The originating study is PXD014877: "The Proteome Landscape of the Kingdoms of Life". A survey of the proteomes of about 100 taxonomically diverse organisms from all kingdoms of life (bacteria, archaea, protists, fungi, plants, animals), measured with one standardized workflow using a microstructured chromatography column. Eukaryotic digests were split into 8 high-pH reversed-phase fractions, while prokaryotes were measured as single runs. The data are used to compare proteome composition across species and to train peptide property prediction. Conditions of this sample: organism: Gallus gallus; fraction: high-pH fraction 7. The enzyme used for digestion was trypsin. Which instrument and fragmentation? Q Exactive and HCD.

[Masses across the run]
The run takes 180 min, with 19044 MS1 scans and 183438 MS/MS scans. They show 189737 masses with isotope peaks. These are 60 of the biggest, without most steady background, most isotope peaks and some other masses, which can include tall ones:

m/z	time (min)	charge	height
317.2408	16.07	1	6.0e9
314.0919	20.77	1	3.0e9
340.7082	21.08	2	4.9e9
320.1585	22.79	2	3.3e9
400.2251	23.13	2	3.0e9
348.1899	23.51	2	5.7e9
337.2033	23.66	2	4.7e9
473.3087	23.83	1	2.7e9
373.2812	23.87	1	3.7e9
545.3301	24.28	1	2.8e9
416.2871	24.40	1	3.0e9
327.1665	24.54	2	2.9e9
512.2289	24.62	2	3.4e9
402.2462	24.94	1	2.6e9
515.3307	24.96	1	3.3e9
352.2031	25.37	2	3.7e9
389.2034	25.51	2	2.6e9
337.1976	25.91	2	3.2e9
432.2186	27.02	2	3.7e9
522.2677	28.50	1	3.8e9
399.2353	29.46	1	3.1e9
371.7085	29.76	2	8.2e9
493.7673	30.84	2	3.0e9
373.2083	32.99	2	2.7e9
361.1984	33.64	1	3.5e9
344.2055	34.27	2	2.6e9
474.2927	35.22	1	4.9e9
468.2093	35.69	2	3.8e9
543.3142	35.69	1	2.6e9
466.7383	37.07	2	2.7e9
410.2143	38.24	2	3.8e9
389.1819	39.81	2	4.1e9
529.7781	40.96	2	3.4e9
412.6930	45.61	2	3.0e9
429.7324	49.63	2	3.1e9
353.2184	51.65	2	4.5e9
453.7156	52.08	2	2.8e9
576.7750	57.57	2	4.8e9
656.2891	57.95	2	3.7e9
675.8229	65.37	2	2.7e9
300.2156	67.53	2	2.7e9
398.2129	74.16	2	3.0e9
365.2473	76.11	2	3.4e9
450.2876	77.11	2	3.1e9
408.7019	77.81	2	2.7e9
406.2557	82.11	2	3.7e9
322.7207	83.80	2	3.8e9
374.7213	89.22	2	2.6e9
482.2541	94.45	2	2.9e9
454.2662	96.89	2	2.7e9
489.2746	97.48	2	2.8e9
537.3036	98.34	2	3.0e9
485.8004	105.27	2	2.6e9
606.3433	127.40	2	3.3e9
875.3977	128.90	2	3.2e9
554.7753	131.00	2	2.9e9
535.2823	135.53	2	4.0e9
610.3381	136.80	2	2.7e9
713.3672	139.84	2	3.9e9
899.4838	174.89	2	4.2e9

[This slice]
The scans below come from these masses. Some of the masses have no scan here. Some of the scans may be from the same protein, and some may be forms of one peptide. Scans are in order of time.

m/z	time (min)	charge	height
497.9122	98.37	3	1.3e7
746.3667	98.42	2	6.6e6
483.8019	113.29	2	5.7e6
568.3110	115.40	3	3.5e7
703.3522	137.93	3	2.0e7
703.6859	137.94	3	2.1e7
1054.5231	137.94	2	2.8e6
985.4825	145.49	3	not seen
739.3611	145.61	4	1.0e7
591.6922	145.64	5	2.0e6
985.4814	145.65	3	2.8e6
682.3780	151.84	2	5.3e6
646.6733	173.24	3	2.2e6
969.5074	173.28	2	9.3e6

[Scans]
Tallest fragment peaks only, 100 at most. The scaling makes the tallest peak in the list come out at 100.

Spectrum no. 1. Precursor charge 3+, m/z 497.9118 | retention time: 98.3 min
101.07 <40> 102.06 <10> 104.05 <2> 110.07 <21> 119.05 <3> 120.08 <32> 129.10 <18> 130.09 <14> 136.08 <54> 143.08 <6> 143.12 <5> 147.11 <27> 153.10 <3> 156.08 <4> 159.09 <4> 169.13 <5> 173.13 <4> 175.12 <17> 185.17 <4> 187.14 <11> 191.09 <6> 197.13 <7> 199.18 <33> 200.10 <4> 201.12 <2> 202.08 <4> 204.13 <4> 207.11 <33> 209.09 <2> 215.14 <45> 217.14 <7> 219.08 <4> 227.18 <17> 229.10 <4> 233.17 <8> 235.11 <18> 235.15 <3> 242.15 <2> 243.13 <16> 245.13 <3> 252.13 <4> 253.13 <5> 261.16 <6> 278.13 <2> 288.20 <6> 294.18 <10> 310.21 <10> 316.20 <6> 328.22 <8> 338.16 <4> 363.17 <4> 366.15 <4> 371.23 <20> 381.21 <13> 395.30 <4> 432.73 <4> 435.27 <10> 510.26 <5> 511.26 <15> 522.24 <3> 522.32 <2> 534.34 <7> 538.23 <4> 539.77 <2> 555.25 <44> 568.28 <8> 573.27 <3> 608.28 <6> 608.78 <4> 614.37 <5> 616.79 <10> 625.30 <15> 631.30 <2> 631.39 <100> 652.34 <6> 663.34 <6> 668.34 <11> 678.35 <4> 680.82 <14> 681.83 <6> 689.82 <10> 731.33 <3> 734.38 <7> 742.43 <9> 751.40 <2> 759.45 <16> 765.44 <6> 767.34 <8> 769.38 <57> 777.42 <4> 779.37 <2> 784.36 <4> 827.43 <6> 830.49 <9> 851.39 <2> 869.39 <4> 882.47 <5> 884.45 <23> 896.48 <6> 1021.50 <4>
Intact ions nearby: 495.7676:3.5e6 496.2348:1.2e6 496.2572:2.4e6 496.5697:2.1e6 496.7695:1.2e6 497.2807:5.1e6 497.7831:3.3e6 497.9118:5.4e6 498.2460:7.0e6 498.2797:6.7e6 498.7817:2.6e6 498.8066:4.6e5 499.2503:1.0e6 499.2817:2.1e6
Matches:
#1 LENGGHGGFLESFK, probability 99%
From: Rap1 GTPase-activating protein 2 (RAP1GAP2, Q5ZMV8)
Assigned peaks:
imm. E 102.06
imm. H 110.07
imm. F 120.08
y1-H2O 129.10
y1-NH3 130.09
y1 147.11
a2 215.14
b2 243.13
y2 294.18
int. NGGH 366.15
y3 381.21
y4 510.26
y9++ 511.26
y10++ 539.77
y11++ 568.28
b6 608.28
y12-NH3++ 616.79
y12++ 625.30
y13-H2O++ 680.82
y13++ 689.82
y7 827.43
b9 869.39
y8 884.45
y9 1021.50

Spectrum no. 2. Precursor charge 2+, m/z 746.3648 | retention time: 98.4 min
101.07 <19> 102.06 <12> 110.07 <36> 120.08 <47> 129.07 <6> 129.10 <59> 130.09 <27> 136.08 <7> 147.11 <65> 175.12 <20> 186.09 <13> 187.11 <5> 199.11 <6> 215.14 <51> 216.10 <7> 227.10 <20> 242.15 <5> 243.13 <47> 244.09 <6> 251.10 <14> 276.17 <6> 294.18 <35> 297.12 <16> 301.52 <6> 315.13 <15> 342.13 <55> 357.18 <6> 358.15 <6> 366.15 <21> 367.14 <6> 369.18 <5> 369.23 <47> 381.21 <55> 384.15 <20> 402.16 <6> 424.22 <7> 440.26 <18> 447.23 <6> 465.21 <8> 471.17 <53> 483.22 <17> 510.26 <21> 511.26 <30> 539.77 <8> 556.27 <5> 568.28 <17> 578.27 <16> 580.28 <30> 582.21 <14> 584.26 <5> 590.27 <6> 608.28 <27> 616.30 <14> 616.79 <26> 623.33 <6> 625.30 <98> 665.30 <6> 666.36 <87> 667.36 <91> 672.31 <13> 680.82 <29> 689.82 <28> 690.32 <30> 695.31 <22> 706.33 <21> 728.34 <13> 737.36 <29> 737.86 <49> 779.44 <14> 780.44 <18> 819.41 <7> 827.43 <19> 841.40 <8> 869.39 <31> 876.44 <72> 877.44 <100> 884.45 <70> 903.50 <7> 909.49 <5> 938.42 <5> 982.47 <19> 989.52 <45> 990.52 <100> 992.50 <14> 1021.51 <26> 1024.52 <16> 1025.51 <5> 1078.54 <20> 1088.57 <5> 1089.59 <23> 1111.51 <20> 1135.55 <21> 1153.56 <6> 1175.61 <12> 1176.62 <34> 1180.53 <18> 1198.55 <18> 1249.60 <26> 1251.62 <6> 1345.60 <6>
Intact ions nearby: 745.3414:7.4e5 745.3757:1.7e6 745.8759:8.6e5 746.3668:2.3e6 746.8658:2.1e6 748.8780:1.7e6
The same neutral mass as scan 1, at another charge and at about the same time. Recurring here: that scan's y7, y8, y9, y9++, y10++, y11++, y12++ and y13++.
Matches:
#1 LENGGHGGFLESFK, probability 99%
From: Rap1 GTPase-activating protein 2 (RAP1GAP2, Q5ZMV8)
Assigned peaks:
imm. E 102.06
imm. H 110.07
imm. F 120.08
y1-H2O 129.10
y1-NH3 130.09
y1 147.11
a2 215.14
int. EN-CO 216.10
b2 243.13
int. EN 244.09
y2-H2O 276.17
y2 294.18
b3 357.18
y3 381.21
b10-NH3++ 483.22
y4 510.26
y9++ 511.26
y10++ 539.77
b11++ 556.27
y11++ 568.28
a6 580.28
b6-H2O 590.27
b6 608.28
y12-H2O++ 616.30
y12-NH3++ 616.79
y5 623.33
y12++ 625.30
b7 665.30
y13-H2O++ 680.82
y13++ 689.82
y13++ M+1 690.32
prec-H2O++ 737.36
prec-NH3++ 737.86
y7 827.43
a9 841.40
b9 869.39
y8 884.45
b10 982.47
y9 1021.51
y10 1078.54
b11 1111.51
y11 1135.55
b12-H2O 1180.53
b12 1198.55
y12 1249.60
b13 1345.60
Likely also present: EGQSVIGLQMGTNR, 2+, precursor 745.37. Ions: y1 175.12, b3 315.13, b4 402.16, y4 447.23, y5 578.27, y6 706.33, y7 819.41, y8 876.44, y9 989.52, y11 1175.61

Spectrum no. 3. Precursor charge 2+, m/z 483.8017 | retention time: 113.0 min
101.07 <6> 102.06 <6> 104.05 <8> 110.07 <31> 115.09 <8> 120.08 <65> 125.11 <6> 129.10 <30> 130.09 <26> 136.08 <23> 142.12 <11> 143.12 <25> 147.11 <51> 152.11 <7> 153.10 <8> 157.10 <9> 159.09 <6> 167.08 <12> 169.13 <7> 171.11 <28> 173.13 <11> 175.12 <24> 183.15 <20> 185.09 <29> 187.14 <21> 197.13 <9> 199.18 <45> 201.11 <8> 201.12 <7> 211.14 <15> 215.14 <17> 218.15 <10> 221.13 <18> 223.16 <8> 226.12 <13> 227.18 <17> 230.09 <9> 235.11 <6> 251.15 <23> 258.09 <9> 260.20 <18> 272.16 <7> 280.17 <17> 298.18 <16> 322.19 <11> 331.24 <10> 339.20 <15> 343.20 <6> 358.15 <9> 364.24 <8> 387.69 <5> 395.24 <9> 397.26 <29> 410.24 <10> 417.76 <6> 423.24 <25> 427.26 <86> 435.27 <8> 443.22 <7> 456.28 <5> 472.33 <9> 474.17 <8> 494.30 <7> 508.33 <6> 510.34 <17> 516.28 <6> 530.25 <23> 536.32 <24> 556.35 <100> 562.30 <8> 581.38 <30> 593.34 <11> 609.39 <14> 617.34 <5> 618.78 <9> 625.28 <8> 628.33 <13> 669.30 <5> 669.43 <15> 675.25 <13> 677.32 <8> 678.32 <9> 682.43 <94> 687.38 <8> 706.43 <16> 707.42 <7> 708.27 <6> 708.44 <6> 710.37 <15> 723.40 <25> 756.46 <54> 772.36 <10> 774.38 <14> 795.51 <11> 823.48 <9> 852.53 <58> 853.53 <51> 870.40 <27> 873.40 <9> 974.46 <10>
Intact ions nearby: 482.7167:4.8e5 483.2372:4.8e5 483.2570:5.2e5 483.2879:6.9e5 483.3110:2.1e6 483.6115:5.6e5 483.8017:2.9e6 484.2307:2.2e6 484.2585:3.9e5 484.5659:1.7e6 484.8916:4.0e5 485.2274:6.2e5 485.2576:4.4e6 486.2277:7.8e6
Matches:
#1 LPSIPQIAK, probability 99%
From: Rap1 GTPase-activating protein 2 (RAP1GAP2, Q5ZMV8)
Assigned peaks:
imm. Q 101.07
y1-H2O 129.10
y1-NH3 130.09
y1 147.11
a2 183.15
y2-NH3 201.12
b2 211.14
y2 218.15
b3-H2O 280.17
b3 298.18
y3 331.24
int. IPQ 339.20
int. PQIA 410.24
y8++ 427.26
y5 556.35
y6 669.43
y7 756.46

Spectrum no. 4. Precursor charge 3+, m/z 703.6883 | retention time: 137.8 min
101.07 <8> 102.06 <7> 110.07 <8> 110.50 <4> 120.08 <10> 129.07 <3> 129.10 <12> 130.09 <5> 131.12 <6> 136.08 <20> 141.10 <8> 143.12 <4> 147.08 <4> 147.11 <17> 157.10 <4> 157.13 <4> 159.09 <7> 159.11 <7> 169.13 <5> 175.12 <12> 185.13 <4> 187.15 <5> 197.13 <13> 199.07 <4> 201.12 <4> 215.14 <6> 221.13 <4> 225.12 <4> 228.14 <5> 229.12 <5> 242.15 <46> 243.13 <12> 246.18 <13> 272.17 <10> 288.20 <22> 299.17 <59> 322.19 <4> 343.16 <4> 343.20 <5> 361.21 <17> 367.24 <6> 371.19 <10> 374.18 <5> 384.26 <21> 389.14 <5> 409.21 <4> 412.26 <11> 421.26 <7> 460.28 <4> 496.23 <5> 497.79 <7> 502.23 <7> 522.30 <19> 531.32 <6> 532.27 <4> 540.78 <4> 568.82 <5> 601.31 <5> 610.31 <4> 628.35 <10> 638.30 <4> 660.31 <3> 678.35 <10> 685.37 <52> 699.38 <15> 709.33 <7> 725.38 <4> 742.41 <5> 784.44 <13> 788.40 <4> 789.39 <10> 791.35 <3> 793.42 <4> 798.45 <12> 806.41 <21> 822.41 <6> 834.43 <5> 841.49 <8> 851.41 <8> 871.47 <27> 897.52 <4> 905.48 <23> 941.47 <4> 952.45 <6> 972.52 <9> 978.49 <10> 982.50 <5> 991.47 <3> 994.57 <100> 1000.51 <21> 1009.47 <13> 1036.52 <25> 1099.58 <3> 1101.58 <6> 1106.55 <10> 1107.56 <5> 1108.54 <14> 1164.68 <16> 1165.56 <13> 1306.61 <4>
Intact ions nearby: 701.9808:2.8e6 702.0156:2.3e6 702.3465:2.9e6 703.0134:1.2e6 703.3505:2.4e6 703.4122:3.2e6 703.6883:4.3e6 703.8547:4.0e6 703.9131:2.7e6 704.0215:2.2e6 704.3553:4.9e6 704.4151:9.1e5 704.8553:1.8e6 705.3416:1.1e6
Matches:
#1 GGLDVSHGQTGVESVYTVFR with an M+1 precursor, probability 99%
From: Rap1 GTPase-activating protein 2 (RAP1GAP2, Q5ZMV8)
Assigned peaks:
imm. Q 101.07
imm. E 102.06
imm. H 110.07
imm. F 120.08
imm. Y 136.08
y1 175.12
b3 228.14
y2 322.19
b4 343.16
y3 421.26
b11-H2O++ 496.23
y4 522.30
y5 685.37
y6 784.44
b9 851.41
y7 871.47
b10 952.45
y8-H2O 982.50
b11-H2O 991.47
y8 1000.51
b11 1009.47
y9 1099.58
b12 1108.54
b14-H2O 1306.61

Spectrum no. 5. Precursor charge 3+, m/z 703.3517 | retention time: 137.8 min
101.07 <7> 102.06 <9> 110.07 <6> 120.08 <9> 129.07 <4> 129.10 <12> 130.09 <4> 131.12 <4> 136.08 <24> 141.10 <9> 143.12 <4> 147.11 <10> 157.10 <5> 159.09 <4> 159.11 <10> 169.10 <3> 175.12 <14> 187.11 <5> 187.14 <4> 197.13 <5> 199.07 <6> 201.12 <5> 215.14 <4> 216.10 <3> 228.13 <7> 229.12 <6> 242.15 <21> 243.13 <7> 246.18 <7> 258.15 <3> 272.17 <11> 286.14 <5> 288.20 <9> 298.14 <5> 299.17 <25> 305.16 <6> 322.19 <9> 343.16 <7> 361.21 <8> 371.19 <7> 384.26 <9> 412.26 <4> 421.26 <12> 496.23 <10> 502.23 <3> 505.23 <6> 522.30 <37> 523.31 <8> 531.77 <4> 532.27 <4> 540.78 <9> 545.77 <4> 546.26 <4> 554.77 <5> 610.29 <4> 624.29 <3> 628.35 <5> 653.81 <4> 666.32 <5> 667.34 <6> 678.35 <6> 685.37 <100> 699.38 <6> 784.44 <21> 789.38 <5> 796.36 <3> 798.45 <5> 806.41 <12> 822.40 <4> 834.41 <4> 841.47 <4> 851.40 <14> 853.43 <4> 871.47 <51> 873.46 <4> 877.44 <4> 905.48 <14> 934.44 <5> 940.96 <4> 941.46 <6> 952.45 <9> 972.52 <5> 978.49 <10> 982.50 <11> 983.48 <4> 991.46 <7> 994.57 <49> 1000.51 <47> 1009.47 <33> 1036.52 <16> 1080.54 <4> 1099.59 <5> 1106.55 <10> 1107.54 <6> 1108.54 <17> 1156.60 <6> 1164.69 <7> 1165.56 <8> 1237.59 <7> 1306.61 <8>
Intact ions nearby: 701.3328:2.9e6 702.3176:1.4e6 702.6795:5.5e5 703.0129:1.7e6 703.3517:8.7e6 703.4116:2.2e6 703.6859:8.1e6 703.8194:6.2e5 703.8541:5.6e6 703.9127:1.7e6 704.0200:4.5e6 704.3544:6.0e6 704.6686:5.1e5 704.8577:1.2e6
Matches:
#1 GGLDVSHGQTGVESVYTVFR, probability 99%
From: Rap1 GTPase-activating protein 2 (RAP1GAP2, Q5ZMV8)
Assigned peaks:
imm. Q 101.07
imm. E 102.06
imm. H 110.07
imm. F 120.08
int. GV-CO 129.10
imm. Y 136.08
int. GV 157.10
int. VS-CO 159.11
int. VS-H2O 169.10
y1 175.12
int. VS 187.11
int. TV 201.12
b3 228.13
int. LD 229.12
int. TGV 258.15
int. GLD 286.14
y2-NH3 305.16
y2 322.19
y3 421.26
b11-H2O++ 496.23
b11++ 505.23
y4 522.30
b12-H2O++ 545.77
b12-NH3++ 546.26
b12++ 554.77
b13-H2O++ 610.29
b14-H2O++ 653.81
b7 666.32
y5 685.37
y6 784.44
b9 851.40
y7 871.47
b10-H2O 934.44
y17++ 940.96
y17++ M+1 941.46
b10 952.45
y8-H2O 982.50
y8-NH3 983.48
b11-H2O 991.46
y8 1000.51
b11 1009.47
a12 1080.54
y9 1099.59
b12 1108.54
y10 1156.60
b13 1237.59
b14-H2O 1306.61
Likely also present: GALEMVQM[Oxidation]AVDVK, 2+, precursor 703.86. Ions: b2 129.07, y1 147.11, b3 242.15, y2 246.18, y3 361.21, b4 371.19, b5 502.23, y6 678.35, y7 806.41, y8 905.48, y9 1036.52, y10 1165.56

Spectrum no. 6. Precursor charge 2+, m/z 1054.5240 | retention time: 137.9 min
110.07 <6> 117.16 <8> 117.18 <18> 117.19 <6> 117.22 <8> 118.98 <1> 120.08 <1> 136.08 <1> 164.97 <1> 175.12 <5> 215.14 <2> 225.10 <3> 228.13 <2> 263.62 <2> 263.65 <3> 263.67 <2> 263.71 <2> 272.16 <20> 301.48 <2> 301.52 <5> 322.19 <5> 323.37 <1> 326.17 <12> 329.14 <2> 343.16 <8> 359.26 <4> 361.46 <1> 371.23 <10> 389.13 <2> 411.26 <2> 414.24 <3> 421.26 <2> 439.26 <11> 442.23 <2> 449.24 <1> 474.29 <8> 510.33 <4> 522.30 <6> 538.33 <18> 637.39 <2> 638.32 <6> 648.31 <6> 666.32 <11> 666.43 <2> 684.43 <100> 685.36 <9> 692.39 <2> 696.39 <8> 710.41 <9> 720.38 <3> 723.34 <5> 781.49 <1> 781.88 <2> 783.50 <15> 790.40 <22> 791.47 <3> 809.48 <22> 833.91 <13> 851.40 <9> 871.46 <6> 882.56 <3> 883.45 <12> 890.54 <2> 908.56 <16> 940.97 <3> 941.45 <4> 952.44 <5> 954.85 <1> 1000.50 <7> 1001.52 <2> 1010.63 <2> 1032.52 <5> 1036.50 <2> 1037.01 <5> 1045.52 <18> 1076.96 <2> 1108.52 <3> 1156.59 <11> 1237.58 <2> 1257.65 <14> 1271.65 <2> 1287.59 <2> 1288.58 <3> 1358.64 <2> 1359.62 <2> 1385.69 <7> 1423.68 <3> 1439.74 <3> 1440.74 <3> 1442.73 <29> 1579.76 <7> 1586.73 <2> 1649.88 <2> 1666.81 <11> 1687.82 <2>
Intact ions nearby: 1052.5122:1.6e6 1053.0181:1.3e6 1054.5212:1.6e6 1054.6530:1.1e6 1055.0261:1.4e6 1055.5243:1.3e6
Same neutral mass as scan 5, at another charge and at about the same time. The peaks in common include that scan's y2, y3, y4, y5, y7, y8, y10 and y17++.
Matches:
#1 GGLDVSHGQTGVESVYTVFR, probability 99%
From: Rap1 GTPase-activating protein 2 (RAP1GAP2, Q5ZMV8)
Assigned peaks:
imm. H 110.07
imm. F 120.08
imm. Y 136.08
y1 175.12
b3 228.13
y2 322.19
b4 343.16
a5 414.24
y3 421.26
b5 442.23
y4 522.30
a7 638.32
b7-H2O 648.31
b7 666.32
y5 685.36
b8 723.34
y14-NH3++ 781.88
y14++ 790.40
y15++ 833.91
b9 851.40
y7 871.46
y16++ 883.45
y17++ 940.97
b10 952.44
y8 1000.50
prec-H2O++ 1045.52
b12 1108.52
y10 1156.59
b13 1237.58
y11 1257.65
y12 1385.69
b15 1423.68
y13 1442.73
y14 1579.76
b16 1586.73
y15 1666.81
b17 1687.82

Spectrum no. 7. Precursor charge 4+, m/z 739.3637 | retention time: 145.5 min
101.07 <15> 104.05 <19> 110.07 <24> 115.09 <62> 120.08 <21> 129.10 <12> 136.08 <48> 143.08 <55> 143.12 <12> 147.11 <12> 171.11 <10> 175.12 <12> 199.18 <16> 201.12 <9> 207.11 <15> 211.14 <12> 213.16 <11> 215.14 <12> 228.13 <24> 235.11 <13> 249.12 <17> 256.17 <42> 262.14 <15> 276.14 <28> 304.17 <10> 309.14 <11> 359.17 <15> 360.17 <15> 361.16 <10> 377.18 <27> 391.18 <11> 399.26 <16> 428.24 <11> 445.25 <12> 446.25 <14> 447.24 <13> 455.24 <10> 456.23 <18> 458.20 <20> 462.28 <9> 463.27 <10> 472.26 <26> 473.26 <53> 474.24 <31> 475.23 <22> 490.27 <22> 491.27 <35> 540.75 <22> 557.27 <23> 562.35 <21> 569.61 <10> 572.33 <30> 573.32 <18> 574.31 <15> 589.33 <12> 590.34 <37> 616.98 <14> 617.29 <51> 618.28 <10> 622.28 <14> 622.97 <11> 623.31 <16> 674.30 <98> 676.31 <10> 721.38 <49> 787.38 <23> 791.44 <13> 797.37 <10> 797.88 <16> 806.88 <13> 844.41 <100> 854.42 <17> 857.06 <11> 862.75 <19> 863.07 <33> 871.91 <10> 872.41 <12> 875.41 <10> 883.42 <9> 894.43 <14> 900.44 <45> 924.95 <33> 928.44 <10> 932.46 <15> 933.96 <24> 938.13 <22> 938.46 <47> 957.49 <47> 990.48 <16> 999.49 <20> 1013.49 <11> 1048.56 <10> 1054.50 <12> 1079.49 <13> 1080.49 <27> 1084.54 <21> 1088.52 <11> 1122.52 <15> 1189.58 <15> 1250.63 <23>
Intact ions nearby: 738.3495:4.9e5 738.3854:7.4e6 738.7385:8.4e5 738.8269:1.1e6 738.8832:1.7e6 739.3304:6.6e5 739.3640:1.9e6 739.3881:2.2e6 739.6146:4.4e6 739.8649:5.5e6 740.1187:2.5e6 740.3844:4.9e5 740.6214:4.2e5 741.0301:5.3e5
Matches:
#1 AALLDNLHDELHGHTQTMLGLGPEEDK, probability 99%
From: Rap1 GTPase-activating protein 2 (RAP1GAP2, Q5ZMV8)
Assigned peaks:
imm. Q 101.07
imm. M 104.05
imm. H 110.07
a2 115.09
y1-H2O 129.10
b2 143.08
int. LG-CO 143.12
y1 147.11
int. LG 171.11
int. NL 228.13
b3 256.17
y2 262.14
y5++ 309.14
y3 391.18
y5 617.29
b17+++ 622.97
b17+++ M+1 623.31
y6 674.30
y7 787.38
y15-H2O++ 797.88
y15++ 806.88
y8 844.41
y23+++ 862.75
y16++ 875.41
b16++ 883.42
y24+++ 900.44
b17-H2O++ 924.95
b17++ 933.96
y25+++ 938.13
y25+++ M+1 938.46
y9 957.49
b18-H2O++ 990.48
b18++ 999.49
b20++ 1084.54
y10 1088.52
y20++ 1122.52
y11 1189.58

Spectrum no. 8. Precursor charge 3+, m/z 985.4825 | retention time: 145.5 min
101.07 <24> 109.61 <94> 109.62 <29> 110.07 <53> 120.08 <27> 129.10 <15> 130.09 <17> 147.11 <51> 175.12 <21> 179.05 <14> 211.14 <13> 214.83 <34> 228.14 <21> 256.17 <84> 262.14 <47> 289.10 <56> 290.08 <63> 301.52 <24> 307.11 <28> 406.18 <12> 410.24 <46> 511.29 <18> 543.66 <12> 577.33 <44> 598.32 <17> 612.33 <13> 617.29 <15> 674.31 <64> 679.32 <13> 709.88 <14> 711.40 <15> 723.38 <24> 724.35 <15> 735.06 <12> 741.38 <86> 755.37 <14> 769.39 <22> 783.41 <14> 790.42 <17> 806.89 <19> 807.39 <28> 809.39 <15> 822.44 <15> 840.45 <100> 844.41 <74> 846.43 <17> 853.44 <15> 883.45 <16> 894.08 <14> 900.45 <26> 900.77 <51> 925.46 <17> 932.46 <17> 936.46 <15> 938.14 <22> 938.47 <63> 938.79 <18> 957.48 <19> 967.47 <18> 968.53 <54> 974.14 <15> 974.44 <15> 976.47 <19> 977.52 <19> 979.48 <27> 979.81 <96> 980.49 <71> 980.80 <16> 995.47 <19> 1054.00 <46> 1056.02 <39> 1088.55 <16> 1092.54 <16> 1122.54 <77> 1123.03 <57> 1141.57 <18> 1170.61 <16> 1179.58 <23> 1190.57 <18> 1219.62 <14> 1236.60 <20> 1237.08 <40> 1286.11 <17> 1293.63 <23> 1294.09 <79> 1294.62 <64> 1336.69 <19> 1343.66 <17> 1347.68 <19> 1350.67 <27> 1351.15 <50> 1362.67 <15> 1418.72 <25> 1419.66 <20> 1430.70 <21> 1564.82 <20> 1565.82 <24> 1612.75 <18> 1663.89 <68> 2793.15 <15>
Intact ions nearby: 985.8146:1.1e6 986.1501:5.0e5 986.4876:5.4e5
Same neutral mass as scan 7, at another charge and at about the same time. Recurring here: scan 7's y1, y2, y5, y6, y8, y9, y15++ and y20++.
Matches:
#1 AALLDNLHDELHGHTQTMLGLGPEEDK, probability 90%
#2 AALLDNLHDELHAHTQAM[Oxidation]LGLGPEEDK, probability 5%
More than one sequence is compatible with the scan.
From: Rap1 GTPase-activating protein 2 (RAP1GAP2, Q5ZMV8)
Assigned peaks for the leading candidate:
imm. Q 101.07
imm. H 110.07
y1-H2O 129.10
y1-NH3 130.09
y1 147.11
int. GLG 228.14
b3 256.17
y2 262.14
b6 598.32
y5 617.29
y6 674.31
b7 711.40
y15++ 806.89
y15++ M+1 807.39
y8 844.41
b16++ 883.45
b17-NH3++ 925.46
y9 957.48
prec-H2O+++ 979.48
prec-NH3+++ 979.81
y19++ 1054.00
b19++ 1056.02
y10 1088.55
b10 1092.54
y20++ 1122.54
y23++ 1293.63
y15 1612.75

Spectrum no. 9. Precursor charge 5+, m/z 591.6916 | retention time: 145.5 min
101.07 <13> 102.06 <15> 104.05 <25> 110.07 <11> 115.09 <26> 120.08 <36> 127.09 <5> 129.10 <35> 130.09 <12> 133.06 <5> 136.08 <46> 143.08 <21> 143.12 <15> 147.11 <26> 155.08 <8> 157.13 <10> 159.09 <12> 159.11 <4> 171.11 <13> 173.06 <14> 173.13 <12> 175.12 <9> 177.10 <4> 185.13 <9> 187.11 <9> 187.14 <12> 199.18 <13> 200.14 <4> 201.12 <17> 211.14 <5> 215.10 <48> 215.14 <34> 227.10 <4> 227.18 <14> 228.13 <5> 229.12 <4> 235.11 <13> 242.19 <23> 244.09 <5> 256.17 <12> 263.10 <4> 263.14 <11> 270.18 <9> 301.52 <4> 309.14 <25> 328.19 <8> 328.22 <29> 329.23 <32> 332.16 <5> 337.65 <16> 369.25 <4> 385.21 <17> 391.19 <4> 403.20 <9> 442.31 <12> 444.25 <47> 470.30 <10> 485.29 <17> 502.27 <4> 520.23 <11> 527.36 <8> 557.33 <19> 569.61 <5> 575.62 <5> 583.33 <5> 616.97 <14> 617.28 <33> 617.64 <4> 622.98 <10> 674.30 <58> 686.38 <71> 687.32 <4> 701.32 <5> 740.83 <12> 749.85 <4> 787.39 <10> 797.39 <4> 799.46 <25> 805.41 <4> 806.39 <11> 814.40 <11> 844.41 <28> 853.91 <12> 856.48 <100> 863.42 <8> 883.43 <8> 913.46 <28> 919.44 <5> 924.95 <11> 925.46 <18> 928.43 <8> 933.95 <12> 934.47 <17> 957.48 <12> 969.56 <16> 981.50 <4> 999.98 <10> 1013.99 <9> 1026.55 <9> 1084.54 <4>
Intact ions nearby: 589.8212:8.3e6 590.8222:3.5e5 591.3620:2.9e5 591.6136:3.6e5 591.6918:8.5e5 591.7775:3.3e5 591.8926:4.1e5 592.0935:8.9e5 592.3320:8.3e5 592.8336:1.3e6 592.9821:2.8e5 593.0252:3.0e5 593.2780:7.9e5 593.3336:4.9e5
Same neutral mass as scan 8, in a different charge state and at about the same time. Shared peaks include that scan's b3, b16++, y1, y5, y6, y8 and y9.
Matches:
#1 AALLDNLHDELHGHTQTMLGLGPEEDK, probability 75%
#2 AALLDNLHDELHAHTQAM[Oxidation]LGLGPEEDK, probability 25%
More than one sequence is compatible with the scan.
From: Rap1 GTPase-activating protein 2 (RAP1GAP2, Q5ZMV8), if the peptide is right
Assigned peaks for the leading candidate:
imm. Q 101.07
imm. E 102.06
imm. M 104.05
imm. H 110.07
a2 115.09
y1-H2O 129.10
y1-NH3 130.09
b2 143.08
y1 147.11
int. GLG 228.13
b3 256.17
y5++ 309.14
y6++ 337.65
b4 369.25
y3 391.19
int. TMLG 403.20
y4 520.23
y5 617.28
b17+++ 622.98
y6 674.30
y7 787.39
y8 844.41
b16++ 883.43
b17-H2O++ 924.95
b17-NH3++ 925.46
b17++ 933.95
y9 957.48
b20++ 1084.54

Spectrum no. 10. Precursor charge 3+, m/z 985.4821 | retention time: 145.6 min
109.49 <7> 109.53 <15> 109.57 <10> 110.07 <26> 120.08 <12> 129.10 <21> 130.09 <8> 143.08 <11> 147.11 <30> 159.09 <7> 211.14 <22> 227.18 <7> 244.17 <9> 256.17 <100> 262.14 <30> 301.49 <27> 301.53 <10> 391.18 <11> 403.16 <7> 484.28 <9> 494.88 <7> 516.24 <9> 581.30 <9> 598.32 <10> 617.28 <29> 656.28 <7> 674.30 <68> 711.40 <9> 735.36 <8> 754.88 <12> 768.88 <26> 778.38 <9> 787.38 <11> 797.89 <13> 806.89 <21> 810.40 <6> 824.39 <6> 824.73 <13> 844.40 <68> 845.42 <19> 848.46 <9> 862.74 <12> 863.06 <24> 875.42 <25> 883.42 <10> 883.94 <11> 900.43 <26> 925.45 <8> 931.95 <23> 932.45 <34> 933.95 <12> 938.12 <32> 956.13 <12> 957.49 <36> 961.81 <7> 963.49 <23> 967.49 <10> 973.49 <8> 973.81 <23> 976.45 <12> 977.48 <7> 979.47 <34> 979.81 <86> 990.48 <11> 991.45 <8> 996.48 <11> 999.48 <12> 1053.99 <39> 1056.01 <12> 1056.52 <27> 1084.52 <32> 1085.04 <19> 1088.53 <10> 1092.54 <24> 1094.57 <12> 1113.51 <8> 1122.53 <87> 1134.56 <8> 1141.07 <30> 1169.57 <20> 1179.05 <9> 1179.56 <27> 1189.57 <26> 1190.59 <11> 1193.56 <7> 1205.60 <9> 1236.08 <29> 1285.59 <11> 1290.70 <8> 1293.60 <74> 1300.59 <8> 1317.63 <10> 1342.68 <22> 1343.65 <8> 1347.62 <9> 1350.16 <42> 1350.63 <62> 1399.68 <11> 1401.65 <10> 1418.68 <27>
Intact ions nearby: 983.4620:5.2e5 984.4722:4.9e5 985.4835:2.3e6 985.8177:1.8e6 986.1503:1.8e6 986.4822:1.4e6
The same precursor as scan 8 and at about the same time. The peaks in common include scan 8's y6, y8, y9, y10, y15++, y19++, y20++ and y23++.
Matches:
#1 AALLDNLHDELHGHTQTMLGLGPEEDK, probability 99%
From: Rap1 GTPase-activating protein 2 (RAP1GAP2, Q5ZMV8)
Assigned peaks:
imm. H 110.07
y1-H2O 129.10
y1-NH3 130.09
b2 143.08
y1 147.11
int. LL 227.18
b3 256.17
y2 262.14
y3 391.18
b5 484.28
b6-NH3 581.30
b6 598.32
y5 617.28
y6-H2O 656.28
y6 674.30
b7 711.40
b14++ 768.88
y14++ 778.38
y7 787.38
y15-H2O++ 797.89
y15++ 806.89
b15-H2O++ 810.40
y8 844.40
b8 848.46
y16++ 875.42
b16++ 883.42
y24+++ 900.43
b17-NH3++ 925.45
y17++ 931.95
y17++ M+1 932.45
b17++ 933.95
y25+++ 938.12
y9 957.49
y26+++ 961.81
b9 963.49
prec-H2O+++ 979.47
prec-NH3+++ 979.81
b18-H2O++ 990.48
y18++ 996.48
b18++ 999.48
y19++ 1053.99
b19++ 1056.01
b19++ M+1 1056.52
b20++ 1084.52
y10 1088.53
b10 1092.54
y20-H2O++ 1113.51
y20++ 1122.53
b21++ 1141.07
b22++ 1169.57
y21++ 1179.05
y11 1189.57
b11 1205.60
y22++ 1236.08
y23++ 1293.60
y12-NH3 1300.59
y12 1317.63
b12 1342.68
y24++ 1350.16
b13 1399.68
y13-NH3 1401.65
y13 1418.68

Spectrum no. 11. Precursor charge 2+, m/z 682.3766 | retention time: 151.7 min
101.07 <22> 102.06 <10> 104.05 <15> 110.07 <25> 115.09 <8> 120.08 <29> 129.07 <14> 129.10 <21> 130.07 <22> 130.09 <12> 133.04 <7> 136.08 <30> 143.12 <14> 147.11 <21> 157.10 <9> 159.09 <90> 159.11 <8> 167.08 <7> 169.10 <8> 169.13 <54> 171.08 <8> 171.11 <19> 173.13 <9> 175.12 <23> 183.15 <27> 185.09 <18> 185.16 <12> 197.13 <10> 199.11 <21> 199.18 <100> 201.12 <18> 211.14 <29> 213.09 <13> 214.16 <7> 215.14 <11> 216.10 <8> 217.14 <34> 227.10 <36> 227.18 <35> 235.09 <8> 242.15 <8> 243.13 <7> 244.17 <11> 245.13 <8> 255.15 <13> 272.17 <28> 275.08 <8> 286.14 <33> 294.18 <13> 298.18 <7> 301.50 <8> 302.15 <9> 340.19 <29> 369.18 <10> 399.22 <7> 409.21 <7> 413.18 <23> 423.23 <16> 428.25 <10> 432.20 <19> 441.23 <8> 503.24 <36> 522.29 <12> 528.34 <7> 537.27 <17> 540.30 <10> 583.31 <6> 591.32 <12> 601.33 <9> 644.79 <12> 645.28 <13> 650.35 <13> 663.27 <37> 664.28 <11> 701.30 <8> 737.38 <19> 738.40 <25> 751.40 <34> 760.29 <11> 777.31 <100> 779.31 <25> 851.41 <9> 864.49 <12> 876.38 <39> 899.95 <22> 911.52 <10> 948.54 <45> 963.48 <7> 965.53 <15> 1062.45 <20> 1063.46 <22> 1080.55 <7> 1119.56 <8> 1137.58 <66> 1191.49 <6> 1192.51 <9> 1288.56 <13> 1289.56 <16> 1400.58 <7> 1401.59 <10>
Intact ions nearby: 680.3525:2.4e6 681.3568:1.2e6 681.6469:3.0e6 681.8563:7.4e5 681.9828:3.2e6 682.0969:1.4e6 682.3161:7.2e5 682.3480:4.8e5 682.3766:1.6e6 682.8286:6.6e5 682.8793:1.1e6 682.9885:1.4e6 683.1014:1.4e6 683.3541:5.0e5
Matches:
#1 LLGDTITLQDFK, probability 99%
From: Rap1 GTPase-activating protein 2 (RAP1GAP2, Q5ZMV8)
Assigned peaks:
imm. Q 101.07
imm. F 120.08
y1-H2O 129.10
y1-NH3 130.09
y1 147.11
a2 199.18
b2 227.18
int. LGD 286.14
y2 294.18
b4 399.22
y3 409.21
y4 537.27
y5 650.35
y6 751.40
y7 864.49
y8 965.53
y9 1080.55
y10-H2O 1119.56
y10 1137.58

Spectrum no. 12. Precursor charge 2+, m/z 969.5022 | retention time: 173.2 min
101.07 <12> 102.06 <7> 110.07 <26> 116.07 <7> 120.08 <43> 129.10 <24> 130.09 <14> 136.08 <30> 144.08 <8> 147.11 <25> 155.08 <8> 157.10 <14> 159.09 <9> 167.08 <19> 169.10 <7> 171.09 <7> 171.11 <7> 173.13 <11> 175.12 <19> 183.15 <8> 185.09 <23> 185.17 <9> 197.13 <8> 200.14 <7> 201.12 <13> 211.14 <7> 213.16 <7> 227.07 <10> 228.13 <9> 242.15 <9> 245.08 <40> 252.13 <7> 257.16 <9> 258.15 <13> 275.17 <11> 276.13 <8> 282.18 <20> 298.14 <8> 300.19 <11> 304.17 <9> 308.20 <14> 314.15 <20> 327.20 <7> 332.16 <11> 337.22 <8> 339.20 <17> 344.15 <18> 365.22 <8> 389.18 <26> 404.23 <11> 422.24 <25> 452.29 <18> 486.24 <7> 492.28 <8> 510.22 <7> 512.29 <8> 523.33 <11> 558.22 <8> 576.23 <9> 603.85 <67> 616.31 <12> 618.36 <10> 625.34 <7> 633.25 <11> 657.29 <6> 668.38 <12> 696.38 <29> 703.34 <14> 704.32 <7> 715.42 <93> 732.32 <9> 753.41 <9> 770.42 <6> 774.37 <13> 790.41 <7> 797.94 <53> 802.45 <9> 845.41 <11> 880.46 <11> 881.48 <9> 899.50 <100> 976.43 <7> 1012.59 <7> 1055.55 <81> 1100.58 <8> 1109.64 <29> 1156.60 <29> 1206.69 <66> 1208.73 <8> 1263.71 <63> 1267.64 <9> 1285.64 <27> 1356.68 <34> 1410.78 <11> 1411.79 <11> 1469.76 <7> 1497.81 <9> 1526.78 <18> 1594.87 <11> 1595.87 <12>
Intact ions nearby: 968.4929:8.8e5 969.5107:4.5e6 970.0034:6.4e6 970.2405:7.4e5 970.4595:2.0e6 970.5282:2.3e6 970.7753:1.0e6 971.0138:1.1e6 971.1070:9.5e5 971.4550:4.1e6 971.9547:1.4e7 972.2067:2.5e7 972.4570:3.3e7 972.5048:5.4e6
Matches:
#1 EDVPSFGPPLPSPPVFQK, probability 99%
From: Rap1 GTPase-activating protein 2 (RAP1GAP2, Q5ZMV8)
Assigned peaks:
imm. Q 101.07
a1 102.06
imm. F 120.08
y1-H2O 129.10
y1-NH3 130.09
y1 147.11
int. GP 155.08
int. PS-CO 157.10
int. PS-H2O 167.08
int. PL-CO 183.15
int. PS 185.09
int. VP 197.13
int. PL 211.14
b2-H2O 227.07
b2 245.08
int. GPP 252.13
y2-H2O 257.16
y2-NH3 258.15
y2 275.17
int. FQ 276.13
int. PPL 308.20
int. PSF-H2O 314.15
int. PSF 332.16
b3 344.15
int. PSFG 389.18
y3-H2O 404.23
y3 422.24
int. PSFGP 486.24
int. PPLPS 492.28
b5-H2O 510.22
y11++ 603.85
y5 618.36
b6-H2O 657.29
a7 704.32
y6 715.42
b7 732.32
y15++ 797.94
y7 802.45
y8 899.50
y9 1012.59
y10 1109.64
y11 1206.69
y12 1263.71
y13 1410.78
y13 M+1 1411.79
y14 1497.81
y15 1594.87
y15 M+1 1595.87

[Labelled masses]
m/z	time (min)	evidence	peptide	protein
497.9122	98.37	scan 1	LENGGHGGFLESFK	RAP1GAP2
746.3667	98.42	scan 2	LENGGHGGFLESFK	RAP1GAP2
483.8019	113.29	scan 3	LPSIPQIAK	RAP1GAP2
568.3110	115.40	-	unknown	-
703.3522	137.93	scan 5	GGLDVSHGQTGVESVYTVFR	RAP1GAP2
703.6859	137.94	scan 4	GGLDVSHGQTGVESVYTVFR with an M+1 precursor	RAP1GAP2
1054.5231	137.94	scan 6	GGLDVSHGQTGVESVYTVFR	RAP1GAP2
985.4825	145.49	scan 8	AALLDNLHDELHGHTQTMLGLGPEEDK	RAP1GAP2
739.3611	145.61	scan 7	AALLDNLHDELHGHTQTMLGLGPEEDK	RAP1GAP2
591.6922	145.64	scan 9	AALLDNLHDELHGHTQTMLGLGPEEDK (uncertain)	RAP1GAP2, if the peptide is right
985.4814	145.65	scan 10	AALLDNLHDELHGHTQTMLGLGPEEDK	RAP1GAP2
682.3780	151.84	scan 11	LLGDTITLQDFK	RAP1GAP2
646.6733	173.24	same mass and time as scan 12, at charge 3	EDVPSFGPPLPSPPVFQK	RAP1GAP2
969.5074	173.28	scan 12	EDVPSFGPPLPSPPVFQK	RAP1GAP2

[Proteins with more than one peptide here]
- Scans 1, 2, 3, 4, 5, 6, 7, 8, 10, 11 and 12: 6 peptides of Rap1 GTPase-activating protein 2 (RAP1GAP2, Q5ZMV8). These scans cover residues 216-224, 292-303, 307-326, 406-423 and 457-497 of its 730 residues. Scan 9 may belong here too.